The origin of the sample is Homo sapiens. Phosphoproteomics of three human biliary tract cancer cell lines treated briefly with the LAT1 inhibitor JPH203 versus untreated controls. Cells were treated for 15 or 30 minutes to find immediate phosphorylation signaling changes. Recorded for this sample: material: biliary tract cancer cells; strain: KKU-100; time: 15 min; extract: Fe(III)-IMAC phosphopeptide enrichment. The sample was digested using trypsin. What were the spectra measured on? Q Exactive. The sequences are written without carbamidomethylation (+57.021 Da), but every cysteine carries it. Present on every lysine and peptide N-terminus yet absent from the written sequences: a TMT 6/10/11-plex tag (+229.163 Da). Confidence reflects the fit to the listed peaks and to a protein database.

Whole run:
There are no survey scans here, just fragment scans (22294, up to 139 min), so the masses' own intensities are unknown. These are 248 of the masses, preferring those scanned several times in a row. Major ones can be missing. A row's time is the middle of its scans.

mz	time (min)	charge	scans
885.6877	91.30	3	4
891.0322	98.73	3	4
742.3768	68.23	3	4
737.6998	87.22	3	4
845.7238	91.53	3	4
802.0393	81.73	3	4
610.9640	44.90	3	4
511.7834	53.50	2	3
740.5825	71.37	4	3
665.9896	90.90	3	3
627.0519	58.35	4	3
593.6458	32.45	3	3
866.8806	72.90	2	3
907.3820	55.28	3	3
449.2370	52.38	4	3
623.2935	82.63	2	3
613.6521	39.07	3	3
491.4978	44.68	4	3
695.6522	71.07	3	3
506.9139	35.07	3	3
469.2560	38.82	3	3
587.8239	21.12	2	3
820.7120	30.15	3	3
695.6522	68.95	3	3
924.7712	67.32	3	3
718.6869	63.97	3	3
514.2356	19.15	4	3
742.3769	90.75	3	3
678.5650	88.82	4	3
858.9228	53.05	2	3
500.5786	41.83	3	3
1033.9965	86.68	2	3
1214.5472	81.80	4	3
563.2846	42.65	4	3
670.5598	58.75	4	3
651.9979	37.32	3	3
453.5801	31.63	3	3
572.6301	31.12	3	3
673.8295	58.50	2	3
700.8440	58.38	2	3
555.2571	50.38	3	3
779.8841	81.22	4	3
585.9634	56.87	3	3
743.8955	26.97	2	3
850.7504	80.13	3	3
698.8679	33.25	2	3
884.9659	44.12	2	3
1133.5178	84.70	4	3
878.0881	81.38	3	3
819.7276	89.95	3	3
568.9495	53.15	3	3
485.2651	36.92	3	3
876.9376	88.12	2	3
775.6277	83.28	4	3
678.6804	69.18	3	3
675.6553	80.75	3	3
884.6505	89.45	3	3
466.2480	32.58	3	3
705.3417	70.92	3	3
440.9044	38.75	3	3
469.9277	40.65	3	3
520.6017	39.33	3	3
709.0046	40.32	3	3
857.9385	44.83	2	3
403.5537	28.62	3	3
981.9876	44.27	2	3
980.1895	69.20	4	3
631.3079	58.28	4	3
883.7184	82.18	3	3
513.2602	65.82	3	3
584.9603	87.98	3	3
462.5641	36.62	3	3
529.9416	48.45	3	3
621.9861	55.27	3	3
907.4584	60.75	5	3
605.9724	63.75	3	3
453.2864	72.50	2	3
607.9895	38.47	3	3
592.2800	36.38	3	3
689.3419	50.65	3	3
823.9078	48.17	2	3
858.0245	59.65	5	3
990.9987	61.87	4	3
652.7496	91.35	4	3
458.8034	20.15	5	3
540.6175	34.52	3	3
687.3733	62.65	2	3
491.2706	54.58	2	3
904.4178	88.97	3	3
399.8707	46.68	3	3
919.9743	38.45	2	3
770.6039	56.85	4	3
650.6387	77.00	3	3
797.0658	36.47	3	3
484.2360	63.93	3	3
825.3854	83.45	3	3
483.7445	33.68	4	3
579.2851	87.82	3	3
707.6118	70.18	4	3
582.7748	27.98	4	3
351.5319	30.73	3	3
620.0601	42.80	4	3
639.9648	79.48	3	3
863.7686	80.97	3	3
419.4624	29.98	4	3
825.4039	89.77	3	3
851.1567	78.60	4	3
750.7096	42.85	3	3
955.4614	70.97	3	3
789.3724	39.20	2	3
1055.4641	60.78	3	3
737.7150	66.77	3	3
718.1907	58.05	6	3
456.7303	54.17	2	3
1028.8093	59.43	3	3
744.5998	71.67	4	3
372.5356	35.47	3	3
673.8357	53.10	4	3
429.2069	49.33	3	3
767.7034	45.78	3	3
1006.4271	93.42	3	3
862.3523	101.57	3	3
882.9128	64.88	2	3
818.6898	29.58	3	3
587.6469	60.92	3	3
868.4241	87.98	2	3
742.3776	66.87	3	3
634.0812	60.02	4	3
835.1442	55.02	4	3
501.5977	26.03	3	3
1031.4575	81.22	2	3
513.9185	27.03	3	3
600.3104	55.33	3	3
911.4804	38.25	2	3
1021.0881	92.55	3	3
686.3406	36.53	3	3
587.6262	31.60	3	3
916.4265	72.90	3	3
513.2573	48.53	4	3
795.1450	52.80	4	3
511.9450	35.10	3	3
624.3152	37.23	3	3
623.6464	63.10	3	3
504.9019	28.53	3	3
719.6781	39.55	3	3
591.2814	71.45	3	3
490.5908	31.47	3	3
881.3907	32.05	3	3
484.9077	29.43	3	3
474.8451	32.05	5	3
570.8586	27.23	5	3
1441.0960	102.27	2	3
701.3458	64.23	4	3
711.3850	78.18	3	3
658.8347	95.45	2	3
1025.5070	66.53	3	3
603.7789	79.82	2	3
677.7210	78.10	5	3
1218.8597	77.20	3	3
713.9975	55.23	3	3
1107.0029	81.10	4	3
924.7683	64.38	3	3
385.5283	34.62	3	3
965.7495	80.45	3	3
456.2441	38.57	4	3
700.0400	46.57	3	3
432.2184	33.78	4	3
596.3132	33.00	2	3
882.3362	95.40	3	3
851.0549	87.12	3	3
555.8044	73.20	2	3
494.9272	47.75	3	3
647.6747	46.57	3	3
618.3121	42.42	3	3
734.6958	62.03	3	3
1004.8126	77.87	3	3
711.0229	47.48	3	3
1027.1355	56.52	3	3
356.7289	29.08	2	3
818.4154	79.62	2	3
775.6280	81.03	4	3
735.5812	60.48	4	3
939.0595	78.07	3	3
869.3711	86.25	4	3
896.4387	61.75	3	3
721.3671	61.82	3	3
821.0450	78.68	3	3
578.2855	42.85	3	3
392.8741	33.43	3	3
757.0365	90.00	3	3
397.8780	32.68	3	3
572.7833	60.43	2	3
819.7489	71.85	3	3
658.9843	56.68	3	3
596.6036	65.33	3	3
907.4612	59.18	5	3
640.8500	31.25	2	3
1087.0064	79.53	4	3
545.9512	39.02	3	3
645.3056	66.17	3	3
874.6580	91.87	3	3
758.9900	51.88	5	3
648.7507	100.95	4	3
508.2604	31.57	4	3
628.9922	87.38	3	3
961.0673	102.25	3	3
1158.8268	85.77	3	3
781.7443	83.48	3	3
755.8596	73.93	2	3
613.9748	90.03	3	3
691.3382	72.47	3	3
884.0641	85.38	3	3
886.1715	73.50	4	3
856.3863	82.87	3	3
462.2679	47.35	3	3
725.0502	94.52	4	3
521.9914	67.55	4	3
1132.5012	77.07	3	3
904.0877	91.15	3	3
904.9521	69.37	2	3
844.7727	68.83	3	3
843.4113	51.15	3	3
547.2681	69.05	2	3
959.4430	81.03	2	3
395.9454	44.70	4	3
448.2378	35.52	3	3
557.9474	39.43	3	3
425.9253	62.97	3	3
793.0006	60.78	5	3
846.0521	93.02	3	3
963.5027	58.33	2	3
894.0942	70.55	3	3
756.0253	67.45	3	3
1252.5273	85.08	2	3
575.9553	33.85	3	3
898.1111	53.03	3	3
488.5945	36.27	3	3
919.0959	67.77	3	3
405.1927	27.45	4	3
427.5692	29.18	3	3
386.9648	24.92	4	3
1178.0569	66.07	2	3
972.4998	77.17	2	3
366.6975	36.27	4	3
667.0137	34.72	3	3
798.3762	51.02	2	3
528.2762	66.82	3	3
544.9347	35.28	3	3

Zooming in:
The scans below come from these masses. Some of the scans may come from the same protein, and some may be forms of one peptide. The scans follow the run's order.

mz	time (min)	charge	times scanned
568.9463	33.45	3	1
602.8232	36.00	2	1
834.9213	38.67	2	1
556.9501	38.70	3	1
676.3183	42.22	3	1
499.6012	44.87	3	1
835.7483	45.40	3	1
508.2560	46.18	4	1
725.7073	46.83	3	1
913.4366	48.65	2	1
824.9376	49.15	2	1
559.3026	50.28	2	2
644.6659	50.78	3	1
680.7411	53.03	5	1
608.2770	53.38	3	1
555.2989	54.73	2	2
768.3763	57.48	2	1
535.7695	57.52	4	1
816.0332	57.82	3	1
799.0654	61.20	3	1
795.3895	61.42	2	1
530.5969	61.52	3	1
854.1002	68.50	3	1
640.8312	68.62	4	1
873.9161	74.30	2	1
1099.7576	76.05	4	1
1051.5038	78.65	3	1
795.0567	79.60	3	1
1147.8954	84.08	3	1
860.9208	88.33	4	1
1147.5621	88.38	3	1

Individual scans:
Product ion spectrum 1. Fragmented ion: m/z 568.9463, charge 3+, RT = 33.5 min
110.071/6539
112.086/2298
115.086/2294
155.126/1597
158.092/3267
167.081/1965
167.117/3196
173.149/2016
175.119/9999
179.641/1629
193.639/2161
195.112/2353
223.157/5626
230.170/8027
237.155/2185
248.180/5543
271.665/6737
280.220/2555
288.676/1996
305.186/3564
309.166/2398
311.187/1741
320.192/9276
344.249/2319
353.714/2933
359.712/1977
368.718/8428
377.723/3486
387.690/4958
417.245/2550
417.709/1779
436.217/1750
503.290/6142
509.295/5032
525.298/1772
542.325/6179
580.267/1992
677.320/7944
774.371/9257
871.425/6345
Hits:
#1 RSS(+79.97)PPPPPSGSSSR (95%)
From: Zinc finger protein 318 (ZNF318, Q5VUA4)
Assignments: y1 +R = 175.119, y4 +SSS = 436.217, y6 +SG = 580.267, y7 +P = 677.320, y8 +P = 774.371, y8++ = 387.690, y9 +P = 871.425, b1++ +R = 193.639, b2++ +S = 237.155, b5++ +S(+79.97)PP = 417.709, y1-NH3 = 158.092, b3-H3PO4 = 542.325, b3-H3PO4++ = 271.665, b4-H3PO4++ = 320.192, b5-H3PO4++ = 368.718, b6-H3PO4++ = 417.245, int PP-CO = 167.117, int PP = 195.112, imm R-NH3 = 112.086, tag ion = 230.170

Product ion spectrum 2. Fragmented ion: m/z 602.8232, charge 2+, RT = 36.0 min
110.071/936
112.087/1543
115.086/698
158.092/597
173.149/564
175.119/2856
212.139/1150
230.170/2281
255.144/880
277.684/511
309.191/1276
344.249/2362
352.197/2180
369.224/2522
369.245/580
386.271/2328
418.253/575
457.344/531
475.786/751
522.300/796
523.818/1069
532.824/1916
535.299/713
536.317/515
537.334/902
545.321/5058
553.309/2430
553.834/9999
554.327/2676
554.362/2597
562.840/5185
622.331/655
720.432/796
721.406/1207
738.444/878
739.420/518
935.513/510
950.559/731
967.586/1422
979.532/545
Hits:
#1 RVS(+79.97)PSPPR (98%)
From: Zinc finger protein 318 (ZNF318, Q5VUA4)
Assignments: y1 +R = 175.119, y3 +PP = 369.224, y5 +PS = 553.309, b1 +R = 386.271, y1-NH3 = 158.092, y2-NH3 = 255.144, y3-NH3 = 352.197, y5-H2O = 535.299, y6-H3PO4 = 622.331, y7-H3PO4 = 721.406, b3-H3PO4 = 554.362, b5-H3PO4 = 738.444, b6-H3PO4++ = 418.253, a2 = 457.344, parent-H3PO4++ = 553.834, imm R-NH3 = 112.087, tag ion = 230.170

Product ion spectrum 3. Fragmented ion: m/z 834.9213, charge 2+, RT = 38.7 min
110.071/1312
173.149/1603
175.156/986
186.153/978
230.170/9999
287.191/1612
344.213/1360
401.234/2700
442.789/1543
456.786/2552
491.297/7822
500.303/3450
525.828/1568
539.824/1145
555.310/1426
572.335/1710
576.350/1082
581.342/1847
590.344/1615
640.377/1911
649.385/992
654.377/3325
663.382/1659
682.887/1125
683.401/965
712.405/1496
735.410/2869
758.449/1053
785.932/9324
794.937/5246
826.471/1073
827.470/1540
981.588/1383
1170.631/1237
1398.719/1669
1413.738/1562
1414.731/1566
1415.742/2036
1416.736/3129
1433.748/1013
Hits:
#1 GGGPGKS(+79.97)PTQGST (98%)
From: Mitotic-spindle organizing protein 2A (MZT2A, Q6P582)
Assignments: b1 +G = 287.191, b2 +G = 344.213, b3 +G = 401.234, b5 +PG = 555.310, b6++ +K = 456.786, y10-H3PO4 = 1170.631, b7-H3PO4 = 981.588, b7-H3PO4++ = 491.297, b8-H3PO4++ = 539.824, b9-H3PO4++ = 590.344, b10-H3PO4++ = 654.377, b11-H3PO4++ = 682.887, parent-H3PO4++ = 785.932, tag ion = 230.170

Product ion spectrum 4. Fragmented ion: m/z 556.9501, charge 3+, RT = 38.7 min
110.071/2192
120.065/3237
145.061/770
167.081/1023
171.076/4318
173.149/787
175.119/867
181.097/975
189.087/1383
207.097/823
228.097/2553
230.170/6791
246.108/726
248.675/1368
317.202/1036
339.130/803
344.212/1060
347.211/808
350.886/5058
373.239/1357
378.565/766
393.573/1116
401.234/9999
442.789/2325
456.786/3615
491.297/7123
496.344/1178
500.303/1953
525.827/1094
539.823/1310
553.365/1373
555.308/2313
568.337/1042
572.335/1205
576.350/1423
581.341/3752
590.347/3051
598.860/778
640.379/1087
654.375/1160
Same neutral mass as scan 3, at another charge and at about the same time. The peaks in common include scan 3's b2, b3, b5 and b6++.
Hits:
#1 GGGPGKS(+79.97)PTQGST (98%)
From: Mitotic-spindle organizing protein 2A (MZT2A, Q6P582)
Assignments: y1 +T = 120.065, y2 +S = 207.097, b2 +GG = 344.212, b3 +G = 401.234, b5 +PG = 555.308, b6++ +K = 456.786, y2-H2O = 189.087, y3-H2O = 246.108, b7-H3PO4++ = 491.297, b8-H3PO4++ = 539.823, b9-H3PO4++ = 590.347, b10-H3PO4++ = 654.375, a3 = 373.239, int GS = 145.061, tag ion = 230.170

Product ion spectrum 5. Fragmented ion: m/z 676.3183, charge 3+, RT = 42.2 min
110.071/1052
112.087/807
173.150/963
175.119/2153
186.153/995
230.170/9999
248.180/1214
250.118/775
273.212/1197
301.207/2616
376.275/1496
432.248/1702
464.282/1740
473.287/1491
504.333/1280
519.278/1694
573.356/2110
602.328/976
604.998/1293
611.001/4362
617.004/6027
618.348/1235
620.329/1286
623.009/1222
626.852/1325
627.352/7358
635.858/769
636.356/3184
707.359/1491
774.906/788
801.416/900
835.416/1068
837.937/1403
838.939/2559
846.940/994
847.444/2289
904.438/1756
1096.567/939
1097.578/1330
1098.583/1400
Hits:
#1 AMSTSQS(+79.97)PTRS(+79.97)QK (90%)
#2 AMSTSQS(+79.97)PT(+79.97)RSQK (10%)
The site of the modification is ambiguous.
From: Zinc finger protein with KRAB and SCAN domains 8 (ZKSCAN8, Q15776)
Assignments under the best match: y1 +K = 376.275, y2 +Q = 504.333, b1 +A = 301.207, b2 +M = 432.248, b3 +S = 519.278, b4 +T = 620.329, b5 +S = 707.359, b6 +Q = 835.416, y3-H3PO4 = 573.356, y6-H3PO4++ = 464.282, b7-H3PO4 = 904.438, a1 = 273.212, imm R-NH3 = 112.087, tag ion = 230.170

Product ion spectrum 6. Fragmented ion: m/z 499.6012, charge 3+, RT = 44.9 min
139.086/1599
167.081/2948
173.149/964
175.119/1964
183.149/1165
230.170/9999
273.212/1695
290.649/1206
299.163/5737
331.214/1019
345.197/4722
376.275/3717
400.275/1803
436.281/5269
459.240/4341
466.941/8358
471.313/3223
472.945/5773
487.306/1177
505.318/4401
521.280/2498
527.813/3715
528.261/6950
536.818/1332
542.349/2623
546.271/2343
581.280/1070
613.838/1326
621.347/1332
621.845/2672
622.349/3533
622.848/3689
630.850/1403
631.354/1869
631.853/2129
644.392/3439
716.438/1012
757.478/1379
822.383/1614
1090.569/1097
Hits:
#1 DNS(+79.97)PLREK (99%)
From: Zinc finger protein 318 (ZNF318, Q5VUA4)
Assignments: y1 +K = 376.275, y2 +E = 505.318, y3++ +R = 331.214, y5++ +PL = 436.281, b1 +D = 345.197, b2 +N = 459.240, y2-H2O = 487.306, y3-NH3 = 644.392, y4-NH3 = 757.478, y7-H3PO4++ = 527.813, b3-H3PO4 = 528.261, parent-H3PO4+++ = 466.941, tag ion = 230.170

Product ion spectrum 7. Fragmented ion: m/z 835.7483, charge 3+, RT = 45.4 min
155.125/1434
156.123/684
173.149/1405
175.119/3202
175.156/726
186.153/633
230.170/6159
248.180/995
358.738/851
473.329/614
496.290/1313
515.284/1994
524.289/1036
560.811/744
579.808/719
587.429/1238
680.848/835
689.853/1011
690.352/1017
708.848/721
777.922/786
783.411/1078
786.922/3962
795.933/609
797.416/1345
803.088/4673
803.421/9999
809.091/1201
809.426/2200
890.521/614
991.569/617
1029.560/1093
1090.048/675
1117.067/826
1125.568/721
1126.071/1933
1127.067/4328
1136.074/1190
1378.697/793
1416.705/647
Hits:
#1 KEES(+79.97)DEEETASKAER (99%)
From: Uncharacterized protein KIAA1671 (KIAA1671, Q9BY89)
Assignments: y1 +R = 175.119, y6 = 890.521, y7 +T = 991.569, y7++ = 496.290, y8++ +E = 560.811, y10 +EE = 1378.697, y10++ = 689.853, b1 +K = 587.429, b2++ +E = 358.738, y10-H2O++ = 680.848, b5-H3PO4 = 1029.560, b5-H3PO4++ = 515.284, b6-H3PO4++ = 579.808, b8-H3PO4++ = 708.848, b14-H3PO4++ = 1117.067, parent-H3PO4+++ = 803.088, tag ion = 230.170, y10++ isotope = 690.352, parent-H3PO4+++ isotope = 803.421

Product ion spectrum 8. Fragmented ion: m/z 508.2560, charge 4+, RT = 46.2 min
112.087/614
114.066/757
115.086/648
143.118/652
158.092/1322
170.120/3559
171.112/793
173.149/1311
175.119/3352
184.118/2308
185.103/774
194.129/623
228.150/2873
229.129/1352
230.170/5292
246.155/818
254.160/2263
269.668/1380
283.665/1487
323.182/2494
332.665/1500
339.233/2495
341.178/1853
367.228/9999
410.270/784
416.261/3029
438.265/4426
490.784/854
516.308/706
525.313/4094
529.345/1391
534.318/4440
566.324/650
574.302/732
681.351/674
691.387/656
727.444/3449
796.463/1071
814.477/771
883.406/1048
Hits:
#1 HAQDSDPRS(+79.97)PTLGIAR (90%)
#2 HAQDS(+79.97)DPRSPTLGIAR (5%)
The site of the modification is ambiguous.
From: Cell division cycle-associated protein 3 (CDCA3, Q99618)
Assignments under the best match: y1 +R = 175.119, y2 +A = 246.155, y4 +GI = 416.261, y5 +L = 529.345, y7 +PT = 727.444, y10++ +PRS(+79.97) = 574.302, b1 +H = 367.228, b1++ = 184.118, b2 +A = 438.265, b3 +Q = 566.324, b3++ = 283.665, b4 +D = 681.351, b4++ = 341.178, b6 +SD = 883.406, y1-NH3 = 158.092, y2-NH3 = 229.129, y8-H3PO4 = 796.463, y10-H3PO4++ = 525.313, b4-NH3++ = 332.665, a1 = 339.233, a2 = 410.270, int LG-CO = 143.118, int LG = 171.112, int PR = 254.160, imm R-NH3 = 112.087, tag ion = 230.170

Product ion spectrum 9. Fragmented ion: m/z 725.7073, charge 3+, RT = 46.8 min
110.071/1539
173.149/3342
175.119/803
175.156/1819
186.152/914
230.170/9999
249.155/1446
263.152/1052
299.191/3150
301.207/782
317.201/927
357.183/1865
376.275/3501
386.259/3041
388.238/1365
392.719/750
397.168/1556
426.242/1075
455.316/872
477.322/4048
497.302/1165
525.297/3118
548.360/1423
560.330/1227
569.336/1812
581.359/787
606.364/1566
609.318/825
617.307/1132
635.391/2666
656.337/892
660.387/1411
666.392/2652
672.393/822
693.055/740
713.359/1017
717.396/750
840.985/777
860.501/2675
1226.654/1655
Hits:
#1 S(+79.97)PKPAES(+79.97)PQSATK (99%)
From: Zinc finger protein 318 (ZNF318, Q5VUA4)
Assignments: y1 +K = 376.275, y2 +T = 477.322, y3 +A = 548.360, y4 +S = 635.391, y6 +PQ = 860.501, b1 +S(+79.97) = 397.168, b3++ +PK = 426.242, y10-H3PO4 = 1226.654, y12-H3PO4++ = 840.985, b7-H3PO4++ = 609.318, tag ion = 230.170

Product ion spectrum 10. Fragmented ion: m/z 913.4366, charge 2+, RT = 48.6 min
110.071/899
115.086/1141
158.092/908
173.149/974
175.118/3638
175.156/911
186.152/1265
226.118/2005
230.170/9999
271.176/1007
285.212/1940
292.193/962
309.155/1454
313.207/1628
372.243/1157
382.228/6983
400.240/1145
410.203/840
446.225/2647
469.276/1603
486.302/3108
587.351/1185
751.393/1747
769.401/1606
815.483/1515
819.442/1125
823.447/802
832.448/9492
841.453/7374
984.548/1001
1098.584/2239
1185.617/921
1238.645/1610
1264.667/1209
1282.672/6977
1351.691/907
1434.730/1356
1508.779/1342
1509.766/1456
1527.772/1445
Hits:
#1 M(+15.99)S(+79.97)PSGGAPQTTPTLR (99%)
From: Uncharacterized protein KIAA1671 (KIAA1671, Q9BY89)
Assignments: y1 +R = 175.118, y4 +PTL = 486.302, y5 +T = 587.351, y9 = 984.548, y11 +GG = 1098.584, y12 +S = 1185.617, y13 +P = 1282.672, y1-NH3 = 158.092, y2-NH3 = 271.176, y4-NH3 = 469.276, y13-H2O = 1264.667, y14-H3PO4 = 1351.691, b2-H3PO4 = 446.225, int GAP = 226.118, tag ion = 230.170

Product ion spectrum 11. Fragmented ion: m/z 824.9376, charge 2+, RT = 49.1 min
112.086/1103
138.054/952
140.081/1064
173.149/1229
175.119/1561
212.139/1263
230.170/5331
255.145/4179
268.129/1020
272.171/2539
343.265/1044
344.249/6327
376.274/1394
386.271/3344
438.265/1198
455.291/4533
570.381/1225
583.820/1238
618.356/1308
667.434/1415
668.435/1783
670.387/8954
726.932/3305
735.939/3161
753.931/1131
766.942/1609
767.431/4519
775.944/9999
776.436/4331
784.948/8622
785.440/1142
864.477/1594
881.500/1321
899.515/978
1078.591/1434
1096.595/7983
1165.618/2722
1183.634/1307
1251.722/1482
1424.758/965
Hits:
#1 RS(+79.97)PTVEPSTLPR (99%)
From: Uncharacterized protein KIAA1671 (KIAA1671, Q9BY89)
Assignments: y1 +R = 175.119, y2 +P = 272.171, y6 = 670.387, y10 = 1096.595, b1 +R = 386.271, y2-NH3 = 255.145, y10-H2O = 1078.591, y11-H3PO4 = 1165.618, b2-H3PO4 = 455.291, b6-H3PO4 = 881.500, b9-H3PO4++ = 583.820, parent-H3PO4++ = 775.944, imm R-NH3 = 112.086, tag ion = 230.170

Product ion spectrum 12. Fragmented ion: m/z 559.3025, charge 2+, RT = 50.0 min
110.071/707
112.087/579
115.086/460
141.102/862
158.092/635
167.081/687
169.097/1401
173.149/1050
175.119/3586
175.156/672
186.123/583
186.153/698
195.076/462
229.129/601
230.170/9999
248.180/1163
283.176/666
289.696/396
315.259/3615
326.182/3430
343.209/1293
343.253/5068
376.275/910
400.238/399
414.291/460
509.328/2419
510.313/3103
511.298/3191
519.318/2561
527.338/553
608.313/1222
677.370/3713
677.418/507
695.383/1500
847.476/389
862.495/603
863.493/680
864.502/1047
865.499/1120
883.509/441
Hits:
#1 LPS(+79.97)PAPAR (99%)
From: MICAL-like protein 2 (MICALL2, Q8IY33)
Assignments: y1 +R = 175.119, y3 +PA = 343.209, y5 +PA = 511.298, b1 +L = 343.253, y1-NH3 = 158.092, y2-NH3 = 229.129, y3-NH3 = 326.182, y7-H3PO4 = 677.370, b3-H3PO4 = 509.328, b5-H3PO4 = 677.418, a1 = 315.259, parent-H3PO4++ = 510.313, int PA-CO = 141.102, int PA = 169.097, imm R-NH3 = 112.087, tag ion = 230.170

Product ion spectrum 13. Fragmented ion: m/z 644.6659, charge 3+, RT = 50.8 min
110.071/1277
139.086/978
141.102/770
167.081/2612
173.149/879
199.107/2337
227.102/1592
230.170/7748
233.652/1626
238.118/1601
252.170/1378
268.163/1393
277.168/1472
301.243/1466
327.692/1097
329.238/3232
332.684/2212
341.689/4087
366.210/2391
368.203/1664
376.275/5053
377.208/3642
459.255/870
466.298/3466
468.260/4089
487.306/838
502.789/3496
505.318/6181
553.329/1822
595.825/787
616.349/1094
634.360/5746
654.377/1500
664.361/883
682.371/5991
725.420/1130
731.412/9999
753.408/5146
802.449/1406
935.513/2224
Hits:
#1 VHSEAIS(+79.97)PAPEEK (99%)
From: Uncharacterized protein KIAA1671 (KIAA1671, Q9BY89)
Assignments: y1 +K = 376.275, y2 +E = 505.318, y3 +E = 634.360, y4 +P = 731.412, y4++ = 366.210, y5 +A = 802.449, b1 +V = 329.238, b2 +H = 466.298, b2++ = 233.652, b3 +S = 553.329, b3++ = 277.168, b4 +E = 682.371, b4++ = 341.689, b5 +A = 753.408, b5++ = 377.208, y2-H2O = 487.306, y3-H2O = 616.349, b3-H2O++ = 268.163, b4-H2O = 664.361, b4-H2O++ = 332.684, b5-H2O++ = 368.203, b7-H3PO4 = 935.513, b7-H3PO4++ = 468.260, a1 = 301.243, a4 = 654.377, int PE-CO = 199.107, int PE = 227.102, imm H = 110.071, tag ion = 230.170

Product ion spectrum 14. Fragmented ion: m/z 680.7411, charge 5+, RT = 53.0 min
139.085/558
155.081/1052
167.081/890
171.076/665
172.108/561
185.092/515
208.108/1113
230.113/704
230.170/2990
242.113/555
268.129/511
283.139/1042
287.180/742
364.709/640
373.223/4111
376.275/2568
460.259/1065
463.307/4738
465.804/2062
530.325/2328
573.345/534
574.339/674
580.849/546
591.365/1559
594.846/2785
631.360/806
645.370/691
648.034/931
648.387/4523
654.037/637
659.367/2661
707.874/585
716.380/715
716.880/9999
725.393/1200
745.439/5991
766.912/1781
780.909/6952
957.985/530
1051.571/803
Hits:
#1 TEIKEEEDQPSTSATQSS(+79.97)PAPGQSK (25%)
#2 TEIKEEEDQPS(+79.97)TSATQSSPAPGQSK (20%)
#3 TEIKEEEDQPSTS(+79.97)ATQSSPAPGQSK (20%)
#4 TEIKEEEDQPST(+79.97)SATQSSPAPGQSK (15%)
#5 other (20%)
The site of the modification is ambiguous.
From: Histone acetyltransferase p300 (EP300, Q09472)
Assignments under the best match: y1 +K = 376.275, y2 +S = 463.307, y3 +Q = 591.365, y4 +G = 648.387, y5 +P = 745.439, y5++ = 373.223, b2 +TE = 460.259, b3 +I = 573.345, b4++ +K = 465.804, b5++ +E = 530.325, b6++ +E = 594.846, b7++ +E = 659.367, b8++ +D = 716.880, b9++ +Q = 780.909, y3-NH3 = 574.339, y3-H2O++ = 287.180, y4-NH3 = 631.360, y5-NH3++ = 364.709, b8-H2O++ = 707.874, b13-H2O++ = 957.985, int PG = 155.081, int PS-H2O = 167.081, int PS = 185.092, int TQ = 230.113, int PGQ = 283.139, tag ion = 230.170

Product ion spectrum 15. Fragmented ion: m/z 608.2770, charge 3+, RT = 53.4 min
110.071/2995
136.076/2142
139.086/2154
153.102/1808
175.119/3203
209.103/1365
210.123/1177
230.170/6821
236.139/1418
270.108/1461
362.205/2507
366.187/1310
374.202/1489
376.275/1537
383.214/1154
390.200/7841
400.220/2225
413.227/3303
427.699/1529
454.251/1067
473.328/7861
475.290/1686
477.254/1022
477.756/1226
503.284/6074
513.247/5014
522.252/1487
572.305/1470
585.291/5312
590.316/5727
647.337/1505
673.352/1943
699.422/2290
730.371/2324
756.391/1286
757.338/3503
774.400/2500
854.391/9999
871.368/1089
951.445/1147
Hits:
#1 CLSTT(+79.97)PPGDMAHAR (85%)
#2 CLST(+79.97)TPPGDMAHAR (10%)
The site of the modification is ambiguous.
From: Uncharacterized protein KIAA1671 (KIAA1671, Q9BY89)
Assignments under the best match: y1 +R = 175.119, y3 +HA = 383.214, y4 +A = 454.251, y5 +M = 585.291, y7 +GD = 757.338, y8 +P = 854.391, y8++ = 427.699, y9 +P = 951.445, b1 +C = 390.200, b2 +L = 503.284, b3 +S = 590.316, y3-NH3 = 366.187, b3-H2O = 572.305, b4-H2O = 673.352, b5-H3PO4 = 774.400, a1 = 362.205, a2 = 475.290, int AH = 209.103, int PGD = 270.108, imm H = 110.071, tag ion = 230.170

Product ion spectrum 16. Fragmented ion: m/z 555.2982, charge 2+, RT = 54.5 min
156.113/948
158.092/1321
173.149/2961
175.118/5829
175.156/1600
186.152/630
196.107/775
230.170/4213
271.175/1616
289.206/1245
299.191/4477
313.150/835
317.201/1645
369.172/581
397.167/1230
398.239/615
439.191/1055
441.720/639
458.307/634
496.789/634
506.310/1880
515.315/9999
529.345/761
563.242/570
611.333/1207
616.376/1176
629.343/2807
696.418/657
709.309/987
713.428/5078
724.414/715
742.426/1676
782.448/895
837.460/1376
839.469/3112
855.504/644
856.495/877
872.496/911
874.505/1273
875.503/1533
Hits:
#1 S(+79.97)PSAGILR (99%)
From: Cell division cycle-associated protein 3 (CDCA3, Q99618)
Assignments: y1 +R = 175.118, y4 +GIL = 458.307, y5 +A = 529.345, y6 +S = 616.376, y7 +P = 713.428, b1 +S(+79.97) = 397.167, b5 = 709.309, y1-NH3 = 158.092, y2-NH3 = 271.175, b3-H2O = 563.242, b5-H3PO4 = 611.333, b6-H3PO4 = 724.414, a1 = 369.172, parent-H3PO4++ = 506.310, int PSAG = 313.150, tag ion = 230.170

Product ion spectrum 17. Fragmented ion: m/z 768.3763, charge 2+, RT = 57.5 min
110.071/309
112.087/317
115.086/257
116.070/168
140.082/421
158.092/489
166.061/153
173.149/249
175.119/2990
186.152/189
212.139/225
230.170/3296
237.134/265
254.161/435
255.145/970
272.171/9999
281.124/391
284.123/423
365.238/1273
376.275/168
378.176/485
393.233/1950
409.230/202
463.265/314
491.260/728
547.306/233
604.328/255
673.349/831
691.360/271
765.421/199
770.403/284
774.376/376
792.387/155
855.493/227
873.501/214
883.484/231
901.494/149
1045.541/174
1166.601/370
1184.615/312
Hits:
#1 YPGGS(+79.97)PIPADPR (99%)
From: Uncharacterized protein KIAA1671 (KIAA1671, Q9BY89)
Assignments: y1 +R = 175.119, y2 +P = 272.171, y7 = 765.421, b1 +Y = 393.233, b3 +PG = 547.306, b4 +G = 604.328, y1-NH3 = 158.092, y2-H2O = 254.161, y2-NH3 = 255.145, y11-H3PO4 = 1045.541, b5-H3PO4 = 673.349, b6-H3PO4 = 770.403, b7-H3PO4 = 883.484, b10-H3PO4 = 1166.601, a1 = 365.238, int PAD = 284.123, imm R-NH3 = 112.087, tag ion = 230.170

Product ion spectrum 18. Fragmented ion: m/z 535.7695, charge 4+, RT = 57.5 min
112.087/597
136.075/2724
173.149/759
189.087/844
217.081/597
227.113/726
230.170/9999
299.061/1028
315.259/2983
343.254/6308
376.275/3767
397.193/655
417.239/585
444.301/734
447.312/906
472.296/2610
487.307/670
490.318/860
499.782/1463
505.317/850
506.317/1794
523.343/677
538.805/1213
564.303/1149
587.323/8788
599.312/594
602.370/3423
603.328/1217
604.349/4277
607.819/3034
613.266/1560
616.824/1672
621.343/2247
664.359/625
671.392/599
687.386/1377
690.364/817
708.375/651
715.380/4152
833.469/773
Hits:
#1 LEDQLSEGRNS(+79.97)PEK (90%)
From: Zinc finger protein 318 (ZNF318, Q5VUA4)
Assignments: y1 +K = 376.275, y2 +E = 505.317, y3 +P = 602.370, b1 +L = 343.254, b2 +E = 472.296, b3 +D = 587.323, b4 +Q = 715.380, y2-H2O = 487.307, y4-H3PO4 = 671.392, y7-H3PO4++ = 499.782, y8-H3PO4++ = 564.303, y9-H3PO4++ = 607.819, y10-H3PO4++ = 664.359, a1 = 315.259, a2 = 444.301, a4 = 687.386, int SE-CO = 189.087, int SE = 217.081, imm R-NH3 = 112.087, tag ion = 230.170

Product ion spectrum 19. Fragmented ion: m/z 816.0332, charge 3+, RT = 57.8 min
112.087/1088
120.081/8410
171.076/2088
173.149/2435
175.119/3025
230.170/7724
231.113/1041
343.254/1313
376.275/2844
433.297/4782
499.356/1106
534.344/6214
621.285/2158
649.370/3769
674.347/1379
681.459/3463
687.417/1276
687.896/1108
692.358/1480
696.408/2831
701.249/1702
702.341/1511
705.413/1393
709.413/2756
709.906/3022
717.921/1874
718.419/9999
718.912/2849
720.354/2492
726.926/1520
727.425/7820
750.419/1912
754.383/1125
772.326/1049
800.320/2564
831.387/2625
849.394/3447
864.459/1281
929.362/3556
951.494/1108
Hits:
#1 SCS(+79.97)GVEFSTSGSSNTDTGK (55%)
#2 S(+79.97)CSGVEFSTSGSSNTDTGK (30%)
#3 SCSGVEFS(+79.97)TSGSSNTDTGK (5%)
The site of the modification is ambiguous.
From: Non-selective voltage-gated ion channel VDAC2 (VDAC2, P45880)
Assignments under the best match: y1 +K = 376.275, y2 +G = 433.297, y3 +T = 534.344, y4 +D = 649.370, y5 +T = 750.419, y6 +N = 864.459, y7 +S = 951.494, b4 = 701.249, b5 +V = 800.320, b6 +E = 929.362, b5-H3PO4 = 702.341, b6-H3PO4 = 831.387, a5 = 772.326, imm F = 120.081, tag ion = 230.170

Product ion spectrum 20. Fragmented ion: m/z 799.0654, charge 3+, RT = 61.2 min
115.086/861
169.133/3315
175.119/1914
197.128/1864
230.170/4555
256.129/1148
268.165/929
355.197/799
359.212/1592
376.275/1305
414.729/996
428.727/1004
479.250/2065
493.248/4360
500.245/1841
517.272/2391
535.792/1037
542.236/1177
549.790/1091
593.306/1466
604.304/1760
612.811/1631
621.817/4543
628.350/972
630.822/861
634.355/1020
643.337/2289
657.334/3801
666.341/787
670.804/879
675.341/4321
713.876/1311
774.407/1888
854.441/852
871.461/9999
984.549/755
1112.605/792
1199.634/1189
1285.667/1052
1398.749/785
Hits:
#1 S(+79.97)SRGQEEISGALPVASPASSR (70%)
#2 SS(+79.97)RGQEEISGALPVASPASSR (30%)
The site of the modification is ambiguous.
From: Methionine synthase reductase (MTRR, Q9UBK8)
Assignments under the best match: y1 +R = 175.119, y5 = 517.272, y6 +S = 604.304, y7 +A = 675.341, y8 +V = 774.407, y9 +P = 871.461, y10 +L = 984.549, y12 +GA = 1112.605, y13 +S = 1199.634, b7++ = 542.236, b10++ +ISG = 670.804, y5-NH3 = 500.245, y7-H2O = 657.334, y9-NH3 = 854.441, b6-H3PO4++ = 428.727, b7-H3PO4++ = 493.248, b8-H3PO4++ = 549.790, b9-H3PO4++ = 593.306, b10-H3PO4++ = 621.817, b12-H3PO4++ = 713.876, int PV-CO = 169.133, int PV = 197.128, int ASP = 256.129, int PVA = 268.165, int PVAS = 355.197, tag ion = 230.170

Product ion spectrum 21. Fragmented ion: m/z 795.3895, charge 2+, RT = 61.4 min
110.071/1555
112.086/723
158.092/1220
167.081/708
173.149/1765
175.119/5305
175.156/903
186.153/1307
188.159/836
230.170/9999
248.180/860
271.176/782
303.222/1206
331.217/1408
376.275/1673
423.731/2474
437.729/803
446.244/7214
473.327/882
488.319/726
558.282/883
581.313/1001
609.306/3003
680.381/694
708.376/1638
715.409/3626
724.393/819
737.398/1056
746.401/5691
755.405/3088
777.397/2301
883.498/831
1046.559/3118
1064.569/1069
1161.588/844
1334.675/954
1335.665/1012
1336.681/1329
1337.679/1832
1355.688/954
Hits:
#1 TDYVS(+79.97)PTASALR (99%)
From: Uncharacterized protein KIAA1671 (KIAA1671, Q9BY89)
Assignments: y1 +R = 175.119, y7 = 715.409, b1 +T = 331.217, b2 +D = 446.244, b3 +Y = 609.306, b4 +V = 708.376, y1-NH3 = 158.092, y2-NH3 = 271.176, y9-H3PO4 = 883.498, y10-H3PO4 = 1046.559, y11-H3PO4 = 1161.588, b5-H3PO4 = 777.397, a1 = 303.222, a3 = 581.313, a4 = 680.381, parent-H3PO4++ = 746.401, imm R-NH3 = 112.086, tag ion = 230.170

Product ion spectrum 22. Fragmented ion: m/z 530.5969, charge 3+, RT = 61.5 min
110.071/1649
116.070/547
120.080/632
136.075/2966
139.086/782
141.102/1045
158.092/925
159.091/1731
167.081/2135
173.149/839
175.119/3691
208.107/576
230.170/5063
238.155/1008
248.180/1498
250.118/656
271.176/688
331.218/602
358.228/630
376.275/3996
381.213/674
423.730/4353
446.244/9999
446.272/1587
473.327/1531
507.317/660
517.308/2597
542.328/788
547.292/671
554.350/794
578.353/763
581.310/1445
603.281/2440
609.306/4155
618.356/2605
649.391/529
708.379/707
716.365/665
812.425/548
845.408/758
Same neutral mass as scan 21, at another charge and at about the same time. Shared peaks include that scan's b1, b2, b3, b4 and y1.
Hits:
#1 TDYVS(+79.97)PTASALR (98%)
From: Uncharacterized protein KIAA1671 (KIAA1671, Q9BY89)
Assignments: y1 +R = 175.119, y4 +SAL = 446.272, y5 +A = 517.308, y6 +T = 618.356, b1 +T = 331.218, b2 +D = 446.244, b3 +Y = 609.306, b4 +V = 708.379, y1-NH3 = 158.092, y2-NH3 = 271.176, a3 = 581.310, imm Y = 136.075, tag ion = 230.170

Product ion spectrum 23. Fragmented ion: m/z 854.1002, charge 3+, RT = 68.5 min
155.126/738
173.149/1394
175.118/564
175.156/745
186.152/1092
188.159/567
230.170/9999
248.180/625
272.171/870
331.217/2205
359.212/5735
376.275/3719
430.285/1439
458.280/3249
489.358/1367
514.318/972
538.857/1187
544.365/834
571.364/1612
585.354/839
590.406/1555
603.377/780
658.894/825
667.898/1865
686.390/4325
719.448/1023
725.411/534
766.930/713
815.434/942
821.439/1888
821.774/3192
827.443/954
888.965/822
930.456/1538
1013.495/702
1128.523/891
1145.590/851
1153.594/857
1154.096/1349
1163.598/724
Hits:
#1 EVLDEDT(+79.97)DEEKETLK (99%)
From: Rab GTPase-activating protein 1 (RABGAP1, Q9Y3P9)
Assignments: y1 +K = 376.275, y2 +L = 489.358, y3 +T = 590.406, y4 +E = 719.448, y5++ +K = 538.857, y6++ +E = 603.377, y7++ +E = 667.898, y8++ +D = 725.411, b1 +E = 359.212, b2 +V = 458.280, b3 +L = 571.364, b4 +D = 686.390, b5 +E = 815.434, b6 +D = 930.456, y7-H2O++ = 658.894, y9-H3PO4++ = 766.930, y11-H3PO4++ = 888.965, b7-H3PO4 = 1013.495, b8-H3PO4 = 1128.523, a1 = 331.217, a2 = 430.285, parent-H3PO4+++ = 821.439, tag ion = 230.170, parent-H3PO4+++ isotope = 821.774

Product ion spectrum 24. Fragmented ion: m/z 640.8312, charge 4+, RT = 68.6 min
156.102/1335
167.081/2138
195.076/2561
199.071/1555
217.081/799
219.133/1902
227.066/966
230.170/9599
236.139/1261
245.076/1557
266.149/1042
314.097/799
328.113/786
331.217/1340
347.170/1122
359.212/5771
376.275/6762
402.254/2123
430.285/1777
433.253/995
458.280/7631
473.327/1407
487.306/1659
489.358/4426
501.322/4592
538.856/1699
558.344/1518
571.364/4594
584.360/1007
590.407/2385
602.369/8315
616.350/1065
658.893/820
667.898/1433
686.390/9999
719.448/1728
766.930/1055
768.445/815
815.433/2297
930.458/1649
The same neutral mass as scan 23, in a different charge state and at about the same time. Shared peaks include that scan's b5, b6, y1, y2, y3, y4, y5++ and y7++.
Hits:
#1 EVLDEDT(+79.97)DEEKETLK (90%)
From: Rab GTPase-activating protein 1 (RABGAP1, Q9Y3P9)
Assignments: y1 +K = 376.275, y2 +L = 489.358, y3 +T = 590.407, y4 +E = 719.448, y5++ +K = 538.856, y7++ +EE = 667.898, b1 +E = 359.212, b2 +V = 458.280, b3 +L = 571.364, b4 +D = 686.390, b5 +E = 815.433, b6 +D = 930.458, y7-H2O++ = 658.893, y9-H3PO4++ = 766.930, a1 = 331.217, a2 = 430.285, int DE-CO = 217.081, int DE-H2O = 227.066, int DE = 245.076, int EK = 487.306, int EEK = 616.350, tag ion = 230.170

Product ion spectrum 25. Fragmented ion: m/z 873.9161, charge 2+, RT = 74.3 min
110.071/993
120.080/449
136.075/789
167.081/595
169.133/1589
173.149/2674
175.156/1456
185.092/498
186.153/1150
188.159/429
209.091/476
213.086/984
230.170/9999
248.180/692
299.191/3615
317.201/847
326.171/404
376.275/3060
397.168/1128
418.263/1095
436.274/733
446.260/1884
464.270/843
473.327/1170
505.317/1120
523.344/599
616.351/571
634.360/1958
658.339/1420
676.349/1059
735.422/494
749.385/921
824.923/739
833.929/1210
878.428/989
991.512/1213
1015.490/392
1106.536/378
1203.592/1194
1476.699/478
Hits:
#1 S(+79.97)FPDIEDEEK (99%)
From: Zinc finger protein 318 (ZNF318, Q5VUA4)
Assignments: y1 +K = 376.275, y2 +E = 505.317, y3 +E = 634.360, y4 +D = 749.385, y5 +E = 878.428, y6 +I = 991.512, y7 +D = 1106.536, y8 +P = 1203.592, b1 +S(+79.97) = 397.168, y3-H2O = 616.351, b2-H3PO4 = 446.260, b4-H3PO4 = 658.339, b7-H3PO4 = 1015.490, parent-H3PO4++ = 824.923, int PDI = 326.171, imm F = 120.080, tag ion = 230.170

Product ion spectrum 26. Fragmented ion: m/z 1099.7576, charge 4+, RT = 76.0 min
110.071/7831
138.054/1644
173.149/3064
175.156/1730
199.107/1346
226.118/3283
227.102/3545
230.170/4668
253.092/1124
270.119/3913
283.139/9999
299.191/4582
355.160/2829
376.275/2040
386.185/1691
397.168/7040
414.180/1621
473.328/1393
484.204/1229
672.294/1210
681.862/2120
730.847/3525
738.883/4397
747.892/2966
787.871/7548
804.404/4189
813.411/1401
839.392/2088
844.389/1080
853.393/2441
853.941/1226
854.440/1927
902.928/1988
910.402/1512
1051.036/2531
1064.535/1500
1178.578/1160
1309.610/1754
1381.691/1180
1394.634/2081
Hits:
#1 S(+79.97)PPREQVIEDNMVPQGMPEQETTVGAIQDHTESSVHN (90%)
From: Zinc finger protein 318 (ZNF318, Q5VUA4)
Assignments: y2 +HN = 270.119, y6 = 672.294, y8 +HT = 910.402, y13 = 1394.634, b1 +S(+79.97) = 397.168, b10++ = 730.847, b11++ +N = 787.871, b12++ +M = 853.393, b13++ +V = 902.928, y2-NH3 = 253.092, y16-H2O++ = 839.392, b10-H3PO4++ = 681.862, b11-H3PO4++ = 738.883, b12-H3PO4++ = 804.404, b12-H2O++ = 844.389, b13-H3PO4++ = 853.941, int PE-CO = 199.107, int PQ = 226.118, int PE = 227.102, int PQG = 283.139, int PEQ = 355.160, int PQGM = 414.180, int PEQE = 484.204, imm H = 110.071, tag ion = 230.170, b13-H3PO4++ isotope = 854.440

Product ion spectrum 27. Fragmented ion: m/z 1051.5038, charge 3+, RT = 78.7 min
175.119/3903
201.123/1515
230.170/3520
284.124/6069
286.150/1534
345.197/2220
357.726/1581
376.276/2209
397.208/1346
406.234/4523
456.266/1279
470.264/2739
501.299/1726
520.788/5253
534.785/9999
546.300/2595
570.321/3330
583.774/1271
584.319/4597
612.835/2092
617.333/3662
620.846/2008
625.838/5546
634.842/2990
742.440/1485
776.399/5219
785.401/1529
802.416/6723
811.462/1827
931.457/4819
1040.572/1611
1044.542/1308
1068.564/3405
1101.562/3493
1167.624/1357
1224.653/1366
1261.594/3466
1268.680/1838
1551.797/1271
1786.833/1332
Hits:
#1 DRQLS(+79.97)QEVTPADLECGLEGQAGSVQR (99%)
From: Uncharacterized protein KIAA1671 (KIAA1671, Q9BY89)
Assignments: y1 +R = 175.119, y5 = 546.300, y6 +A = 617.333, y8 +GQ = 802.416, y9 +E = 931.457, y10 +L = 1044.542, y11 +G = 1101.562, y12 +C = 1261.594, y17 = 1786.833, b1 +D = 345.197, b2 +R = 501.299, b4 +QL = 742.440, b7++ +S(+79.97)QE = 583.774, y2-NH3 = 286.150, b5-H3PO4 = 811.462, b5-H3PO4++ = 406.234, b6-H3PO4++ = 470.264, b7-H3PO4 = 1068.564, b7-H3PO4++ = 534.785, b8-H3PO4 = 1167.624, b8-H3PO4++ = 584.319, b9-H3PO4 = 1268.680, b9-H3PO4++ = 634.842, b12-H3PO4 = 1551.797, b12-H3PO4++ = 776.399, int VT = 201.123, int PAD = 284.124, int PADL = 397.208, tag ion = 230.170

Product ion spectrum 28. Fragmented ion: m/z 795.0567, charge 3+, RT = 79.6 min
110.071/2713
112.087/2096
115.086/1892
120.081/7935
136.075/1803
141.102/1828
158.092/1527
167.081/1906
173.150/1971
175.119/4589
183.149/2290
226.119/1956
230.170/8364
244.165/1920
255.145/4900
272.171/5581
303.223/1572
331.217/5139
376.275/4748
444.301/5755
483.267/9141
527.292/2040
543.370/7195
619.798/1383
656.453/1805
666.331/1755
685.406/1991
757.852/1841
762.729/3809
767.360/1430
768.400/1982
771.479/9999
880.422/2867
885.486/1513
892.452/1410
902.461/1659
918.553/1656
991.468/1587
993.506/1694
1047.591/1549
Hits:
#1 TLVLDFETEGERNS(+79.97)PNPR (98%)
From: Zinc finger protein 318 (ZNF318, Q5VUA4)
Assignments: y1 +R = 175.119, y2 +P = 272.171, y4 +PN = 483.267, b1 +T = 331.217, b2 +L = 444.301, b3 +V = 543.370, b4 +L = 656.453, b5 +D = 771.479, b6 +F = 918.553, b7 +E = 1047.591, y1-NH3 = 158.092, y2-NH3 = 255.145, y6-H3PO4 = 666.331, y11-H3PO4++ = 619.798, y13-H3PO4++ = 757.852, a1 = 303.223, imm R-NH3 = 112.087, imm F = 120.081, tag ion = 230.170

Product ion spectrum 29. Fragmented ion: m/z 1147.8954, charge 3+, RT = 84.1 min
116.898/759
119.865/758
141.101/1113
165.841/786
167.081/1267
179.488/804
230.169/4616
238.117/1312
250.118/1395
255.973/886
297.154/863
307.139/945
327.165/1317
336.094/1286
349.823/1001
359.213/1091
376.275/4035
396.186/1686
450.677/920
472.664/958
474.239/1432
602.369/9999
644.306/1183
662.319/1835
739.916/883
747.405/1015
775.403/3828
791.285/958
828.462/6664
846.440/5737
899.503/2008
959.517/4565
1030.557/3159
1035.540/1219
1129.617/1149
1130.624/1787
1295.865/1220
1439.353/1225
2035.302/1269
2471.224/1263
Hits:
#1 EDSTLALAVGSES(+79.97)PLATPAS(+79.97)PSAAPEPEK picked at isotope +1 (20%)
#2 EDSTLALAVGSES(+79.97)PLAT(+79.97)PASPSAAPEPEK picked at isotope +1 (15%)
#3 EDSTLALAVGSESPLAT(+79.97)PAS(+79.97)PSAAPEPEK picked at isotope +1 (10%)
#4 EDSTLALAVGS(+79.97)ESPLATPAS(+79.97)PSAAPEPEK picked at isotope +1 (10%)
#5 other (45%)
The site of the modification is ambiguous.
From: Uncharacterized protein KIAA1671 (KIAA1671, Q9BY89), if the peptide is right
Assignments under the best match: y1 +K = 376.275, y3 +PE = 602.369, y5 +PE = 828.462, y6 +A = 899.503, b1 +E = 359.213, b2 +D = 474.239, b4 +ST = 662.319, b5 +L = 775.403, b6 +A = 846.440, b7 +L = 959.517, b8 +A = 1030.557, b9 +V = 1129.617, b4-H2O = 644.306, a5 = 747.405, int PSAA = 327.165, int PAS(+79.97) = 336.094, tag ion = 230.169, b9 isotope = 1130.624

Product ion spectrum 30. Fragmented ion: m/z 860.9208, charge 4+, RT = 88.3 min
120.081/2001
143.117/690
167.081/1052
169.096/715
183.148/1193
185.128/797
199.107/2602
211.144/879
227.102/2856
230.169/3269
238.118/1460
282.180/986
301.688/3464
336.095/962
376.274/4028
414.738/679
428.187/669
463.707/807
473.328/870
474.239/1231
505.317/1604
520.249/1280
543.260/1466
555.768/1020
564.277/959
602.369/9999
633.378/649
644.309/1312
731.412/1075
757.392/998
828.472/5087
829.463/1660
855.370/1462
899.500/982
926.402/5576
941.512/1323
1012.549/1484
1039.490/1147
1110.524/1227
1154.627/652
Hits:
#1 EDS(+79.97)TLALAVGSES(+79.97)PLATPASPSAAPEPEK (30%)
#2 EDS(+79.97)TLALAVGSESPLATPAS(+79.97)PSAAPEPEK (20%)
#3 EDS(+79.97)TLALAVGSESPLAT(+79.97)PASPSAAPEPEK (20%)
#4 EDS(+79.97)TLALAVGS(+79.97)ESPLATPASPSAAPEPEK (5%)
#5 other (25%)
The site of the modification is ambiguous.
From: Uncharacterized protein KIAA1671 (KIAA1671, Q9BY89)
Assignments under the best match: y1 +K = 376.274, y2 +E = 505.317, y3 +P = 602.369, y3++ = 301.688, y4 +E = 731.412, y5 +P = 828.472, y5++ = 414.738, y6 +A = 899.500, y9 +PSA = 1154.627, b2 +ED = 474.239, b5 +S(+79.97)TL = 855.370, b6 +A = 926.402, b7 +L = 1039.490, b8 +A = 1110.524, b3-H3PO4 = 543.260, b4-H3PO4 = 644.309, b5-H3PO4 = 757.392, b7-H3PO4 = 941.512, b8-H3PO4 = 1012.549, int PA = 169.096, int PL-CO = 183.148, int LA = 185.128, int TP = 199.107, int PL = 211.144, int PE = 227.102, int PLA = 282.180, tag ion = 230.169

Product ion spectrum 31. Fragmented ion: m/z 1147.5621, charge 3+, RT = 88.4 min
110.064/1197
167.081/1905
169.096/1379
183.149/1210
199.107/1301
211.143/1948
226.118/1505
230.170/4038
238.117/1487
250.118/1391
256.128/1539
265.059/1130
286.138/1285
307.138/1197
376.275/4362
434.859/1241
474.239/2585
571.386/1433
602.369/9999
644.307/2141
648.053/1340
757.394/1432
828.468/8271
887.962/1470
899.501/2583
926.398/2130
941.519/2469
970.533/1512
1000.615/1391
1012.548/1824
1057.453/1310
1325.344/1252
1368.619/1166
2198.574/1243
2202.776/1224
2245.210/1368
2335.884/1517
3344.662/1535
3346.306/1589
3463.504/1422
Hits:
#1 EDST(+79.97)LALAVGSES(+79.97)PLATPASPSAAPEPEK (15%)
#2 EDST(+79.97)LALAVGSESPLATPAS(+79.97)PSAAPEPEK (15%)
#3 EDST(+79.97)LALAVGSESPLAT(+79.97)PASPSAAPEPEK (10%)
#4 EDS(+79.97)TLALAVGSES(+79.97)PLATPASPSAAPEPEK (10%)
#5 other (50%)
The site of the modification is ambiguous.
From: Uncharacterized protein KIAA1671 (KIAA1671, Q9BY89), if the peptide is right
Assignments under the best match: y1 +K = 376.275, y3 +PE = 602.369, y5 +PE = 828.468, y6 +A = 899.501, y7 +A = 970.533, b2 +ED = 474.239, b6 = 926.398, b4-H3PO4 = 644.307, b5-H3PO4 = 757.394, b7-H3PO4 = 941.519, b8-H3PO4 = 1012.548, int PA = 169.096, int PL-CO = 183.149, int TP = 199.107, int PL = 211.143, int PAS-H2O = 238.117, int PAS = 256.128, int S(+79.97)P = 265.059, tag ion = 230.170

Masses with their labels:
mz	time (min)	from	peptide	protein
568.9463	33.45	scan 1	RSS(+79.97)PPPPPSGSSSR	ZNF318
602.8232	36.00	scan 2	RVS(+79.97)PSPPR	ZNF318
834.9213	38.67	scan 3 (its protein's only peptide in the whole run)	GGGPGKS(+79.97)PTQGST	MZT2A (rests on one peptide)
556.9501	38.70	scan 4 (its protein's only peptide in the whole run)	GGGPGKS(+79.97)PTQGST	MZT2A (rests on one peptide)
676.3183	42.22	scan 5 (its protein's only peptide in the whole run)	AMSTSQS(+79.97)PTRS(+79.97)QK (site uncertain)	ZKSCAN8 (rests on one peptide)
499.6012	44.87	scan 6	DNS(+79.97)PLREK	ZNF318
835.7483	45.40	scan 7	KEES(+79.97)DEEETASKAER	KIAA1671
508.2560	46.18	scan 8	HAQDSDPRS(+79.97)PTLGIAR (site uncertain)	CDCA3
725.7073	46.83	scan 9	S(+79.97)PKPAES(+79.97)PQSATK	ZNF318
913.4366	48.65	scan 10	M(+15.99)S(+79.97)PSGGAPQTTPTLR	KIAA1671
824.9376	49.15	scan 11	RS(+79.97)PTVEPSTLPR	KIAA1671
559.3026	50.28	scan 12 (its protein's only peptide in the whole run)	LPS(+79.97)PAPAR	MICALL2 (rests on one peptide)
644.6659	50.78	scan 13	VHSEAIS(+79.97)PAPEEK	KIAA1671
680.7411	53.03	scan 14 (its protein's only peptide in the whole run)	TEIKEEEDQPSTSATQSS(+79.97)PAPGQSK (site uncertain)	EP300 (rests on one peptide)
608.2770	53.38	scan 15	CLSTT(+79.97)PPGDMAHAR (site uncertain)	KIAA1671
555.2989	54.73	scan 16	S(+79.97)PSAGILR	CDCA3
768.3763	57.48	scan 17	YPGGS(+79.97)PIPADPR	KIAA1671
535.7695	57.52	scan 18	LEDQLSEGRNS(+79.97)PEK	ZNF318
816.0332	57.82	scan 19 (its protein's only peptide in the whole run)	SCS(+79.97)GVEFSTSGSSNTDTGK (site uncertain)	VDAC2 (rests on one peptide)
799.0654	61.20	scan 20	S(+79.97)SRGQEEISGALPVASPASSR (site uncertain)	MTRR
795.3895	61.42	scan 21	TDYVS(+79.97)PTASALR	KIAA1671
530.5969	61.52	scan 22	TDYVS(+79.97)PTASALR	KIAA1671
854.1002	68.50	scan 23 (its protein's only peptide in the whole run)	EVLDEDT(+79.97)DEEKETLK	RABGAP1 (rests on one peptide)
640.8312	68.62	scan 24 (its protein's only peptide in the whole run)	EVLDEDT(+79.97)DEEKETLK	RABGAP1 (rests on one peptide)
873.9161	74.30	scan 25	S(+79.97)FPDIEDEEK	ZNF318
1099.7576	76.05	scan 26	S(+79.97)PPREQVIEDNMVPQGMPEQETTVGAIQDHTESSVHN	ZNF318
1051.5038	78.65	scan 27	DRQLS(+79.97)QEVTPADLECGLEGQAGSVQR	KIAA1671
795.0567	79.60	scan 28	TLVLDFETEGERNS(+79.97)PNPR	ZNF318
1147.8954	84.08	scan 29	EDSTLALAVGSES(+79.97)PLATPAS(+79.97)PSAAPEPEK picked at isotope +1 (only a guess)	KIAA1671, if the peptide is right
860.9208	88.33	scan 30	EDS(+79.97)TLALAVGSES(+79.97)PLATPASPSAAPEPEK (site uncertain)	KIAA1671
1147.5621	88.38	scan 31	EDST(+79.97)LALAVGSES(+79.97)PLATPASPSAAPEPEK (only a guess)	KIAA1671, if the peptide is right

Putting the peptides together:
- Scans 1, 2, 6, 9, 18, 25, 26 and 28: 8 peptides of Zinc finger protein 318 (ZNF318, Q5VUA4). These scans cover residues 38-51, 77-84, 462-469, 527-536, 1037-1049, 1233-1246, 2078-2095 and 2243-2279 of its 2279 residues.
- Scans 7, 10, 11, 13, 15, 17, 21, 22, 27 and 30: 9 peptides of Uncharacterized protein KIAA1671 (KIAA1671, Q9BY89). These scans cover residues 446-474, 631-644, 743-755, 770-795, 977-988, 1153-1167, 1223-1234, 1308-1319 and 1698-1712 of its 1806 residues. Scans 29 and 31 may belong here too.
- Scans 8 and 16: 2 peptides of Cell division cycle-associated protein 3 (CDCA3, Q99618). These scans cover residues 29-36 and 60-75 of its 268 residues.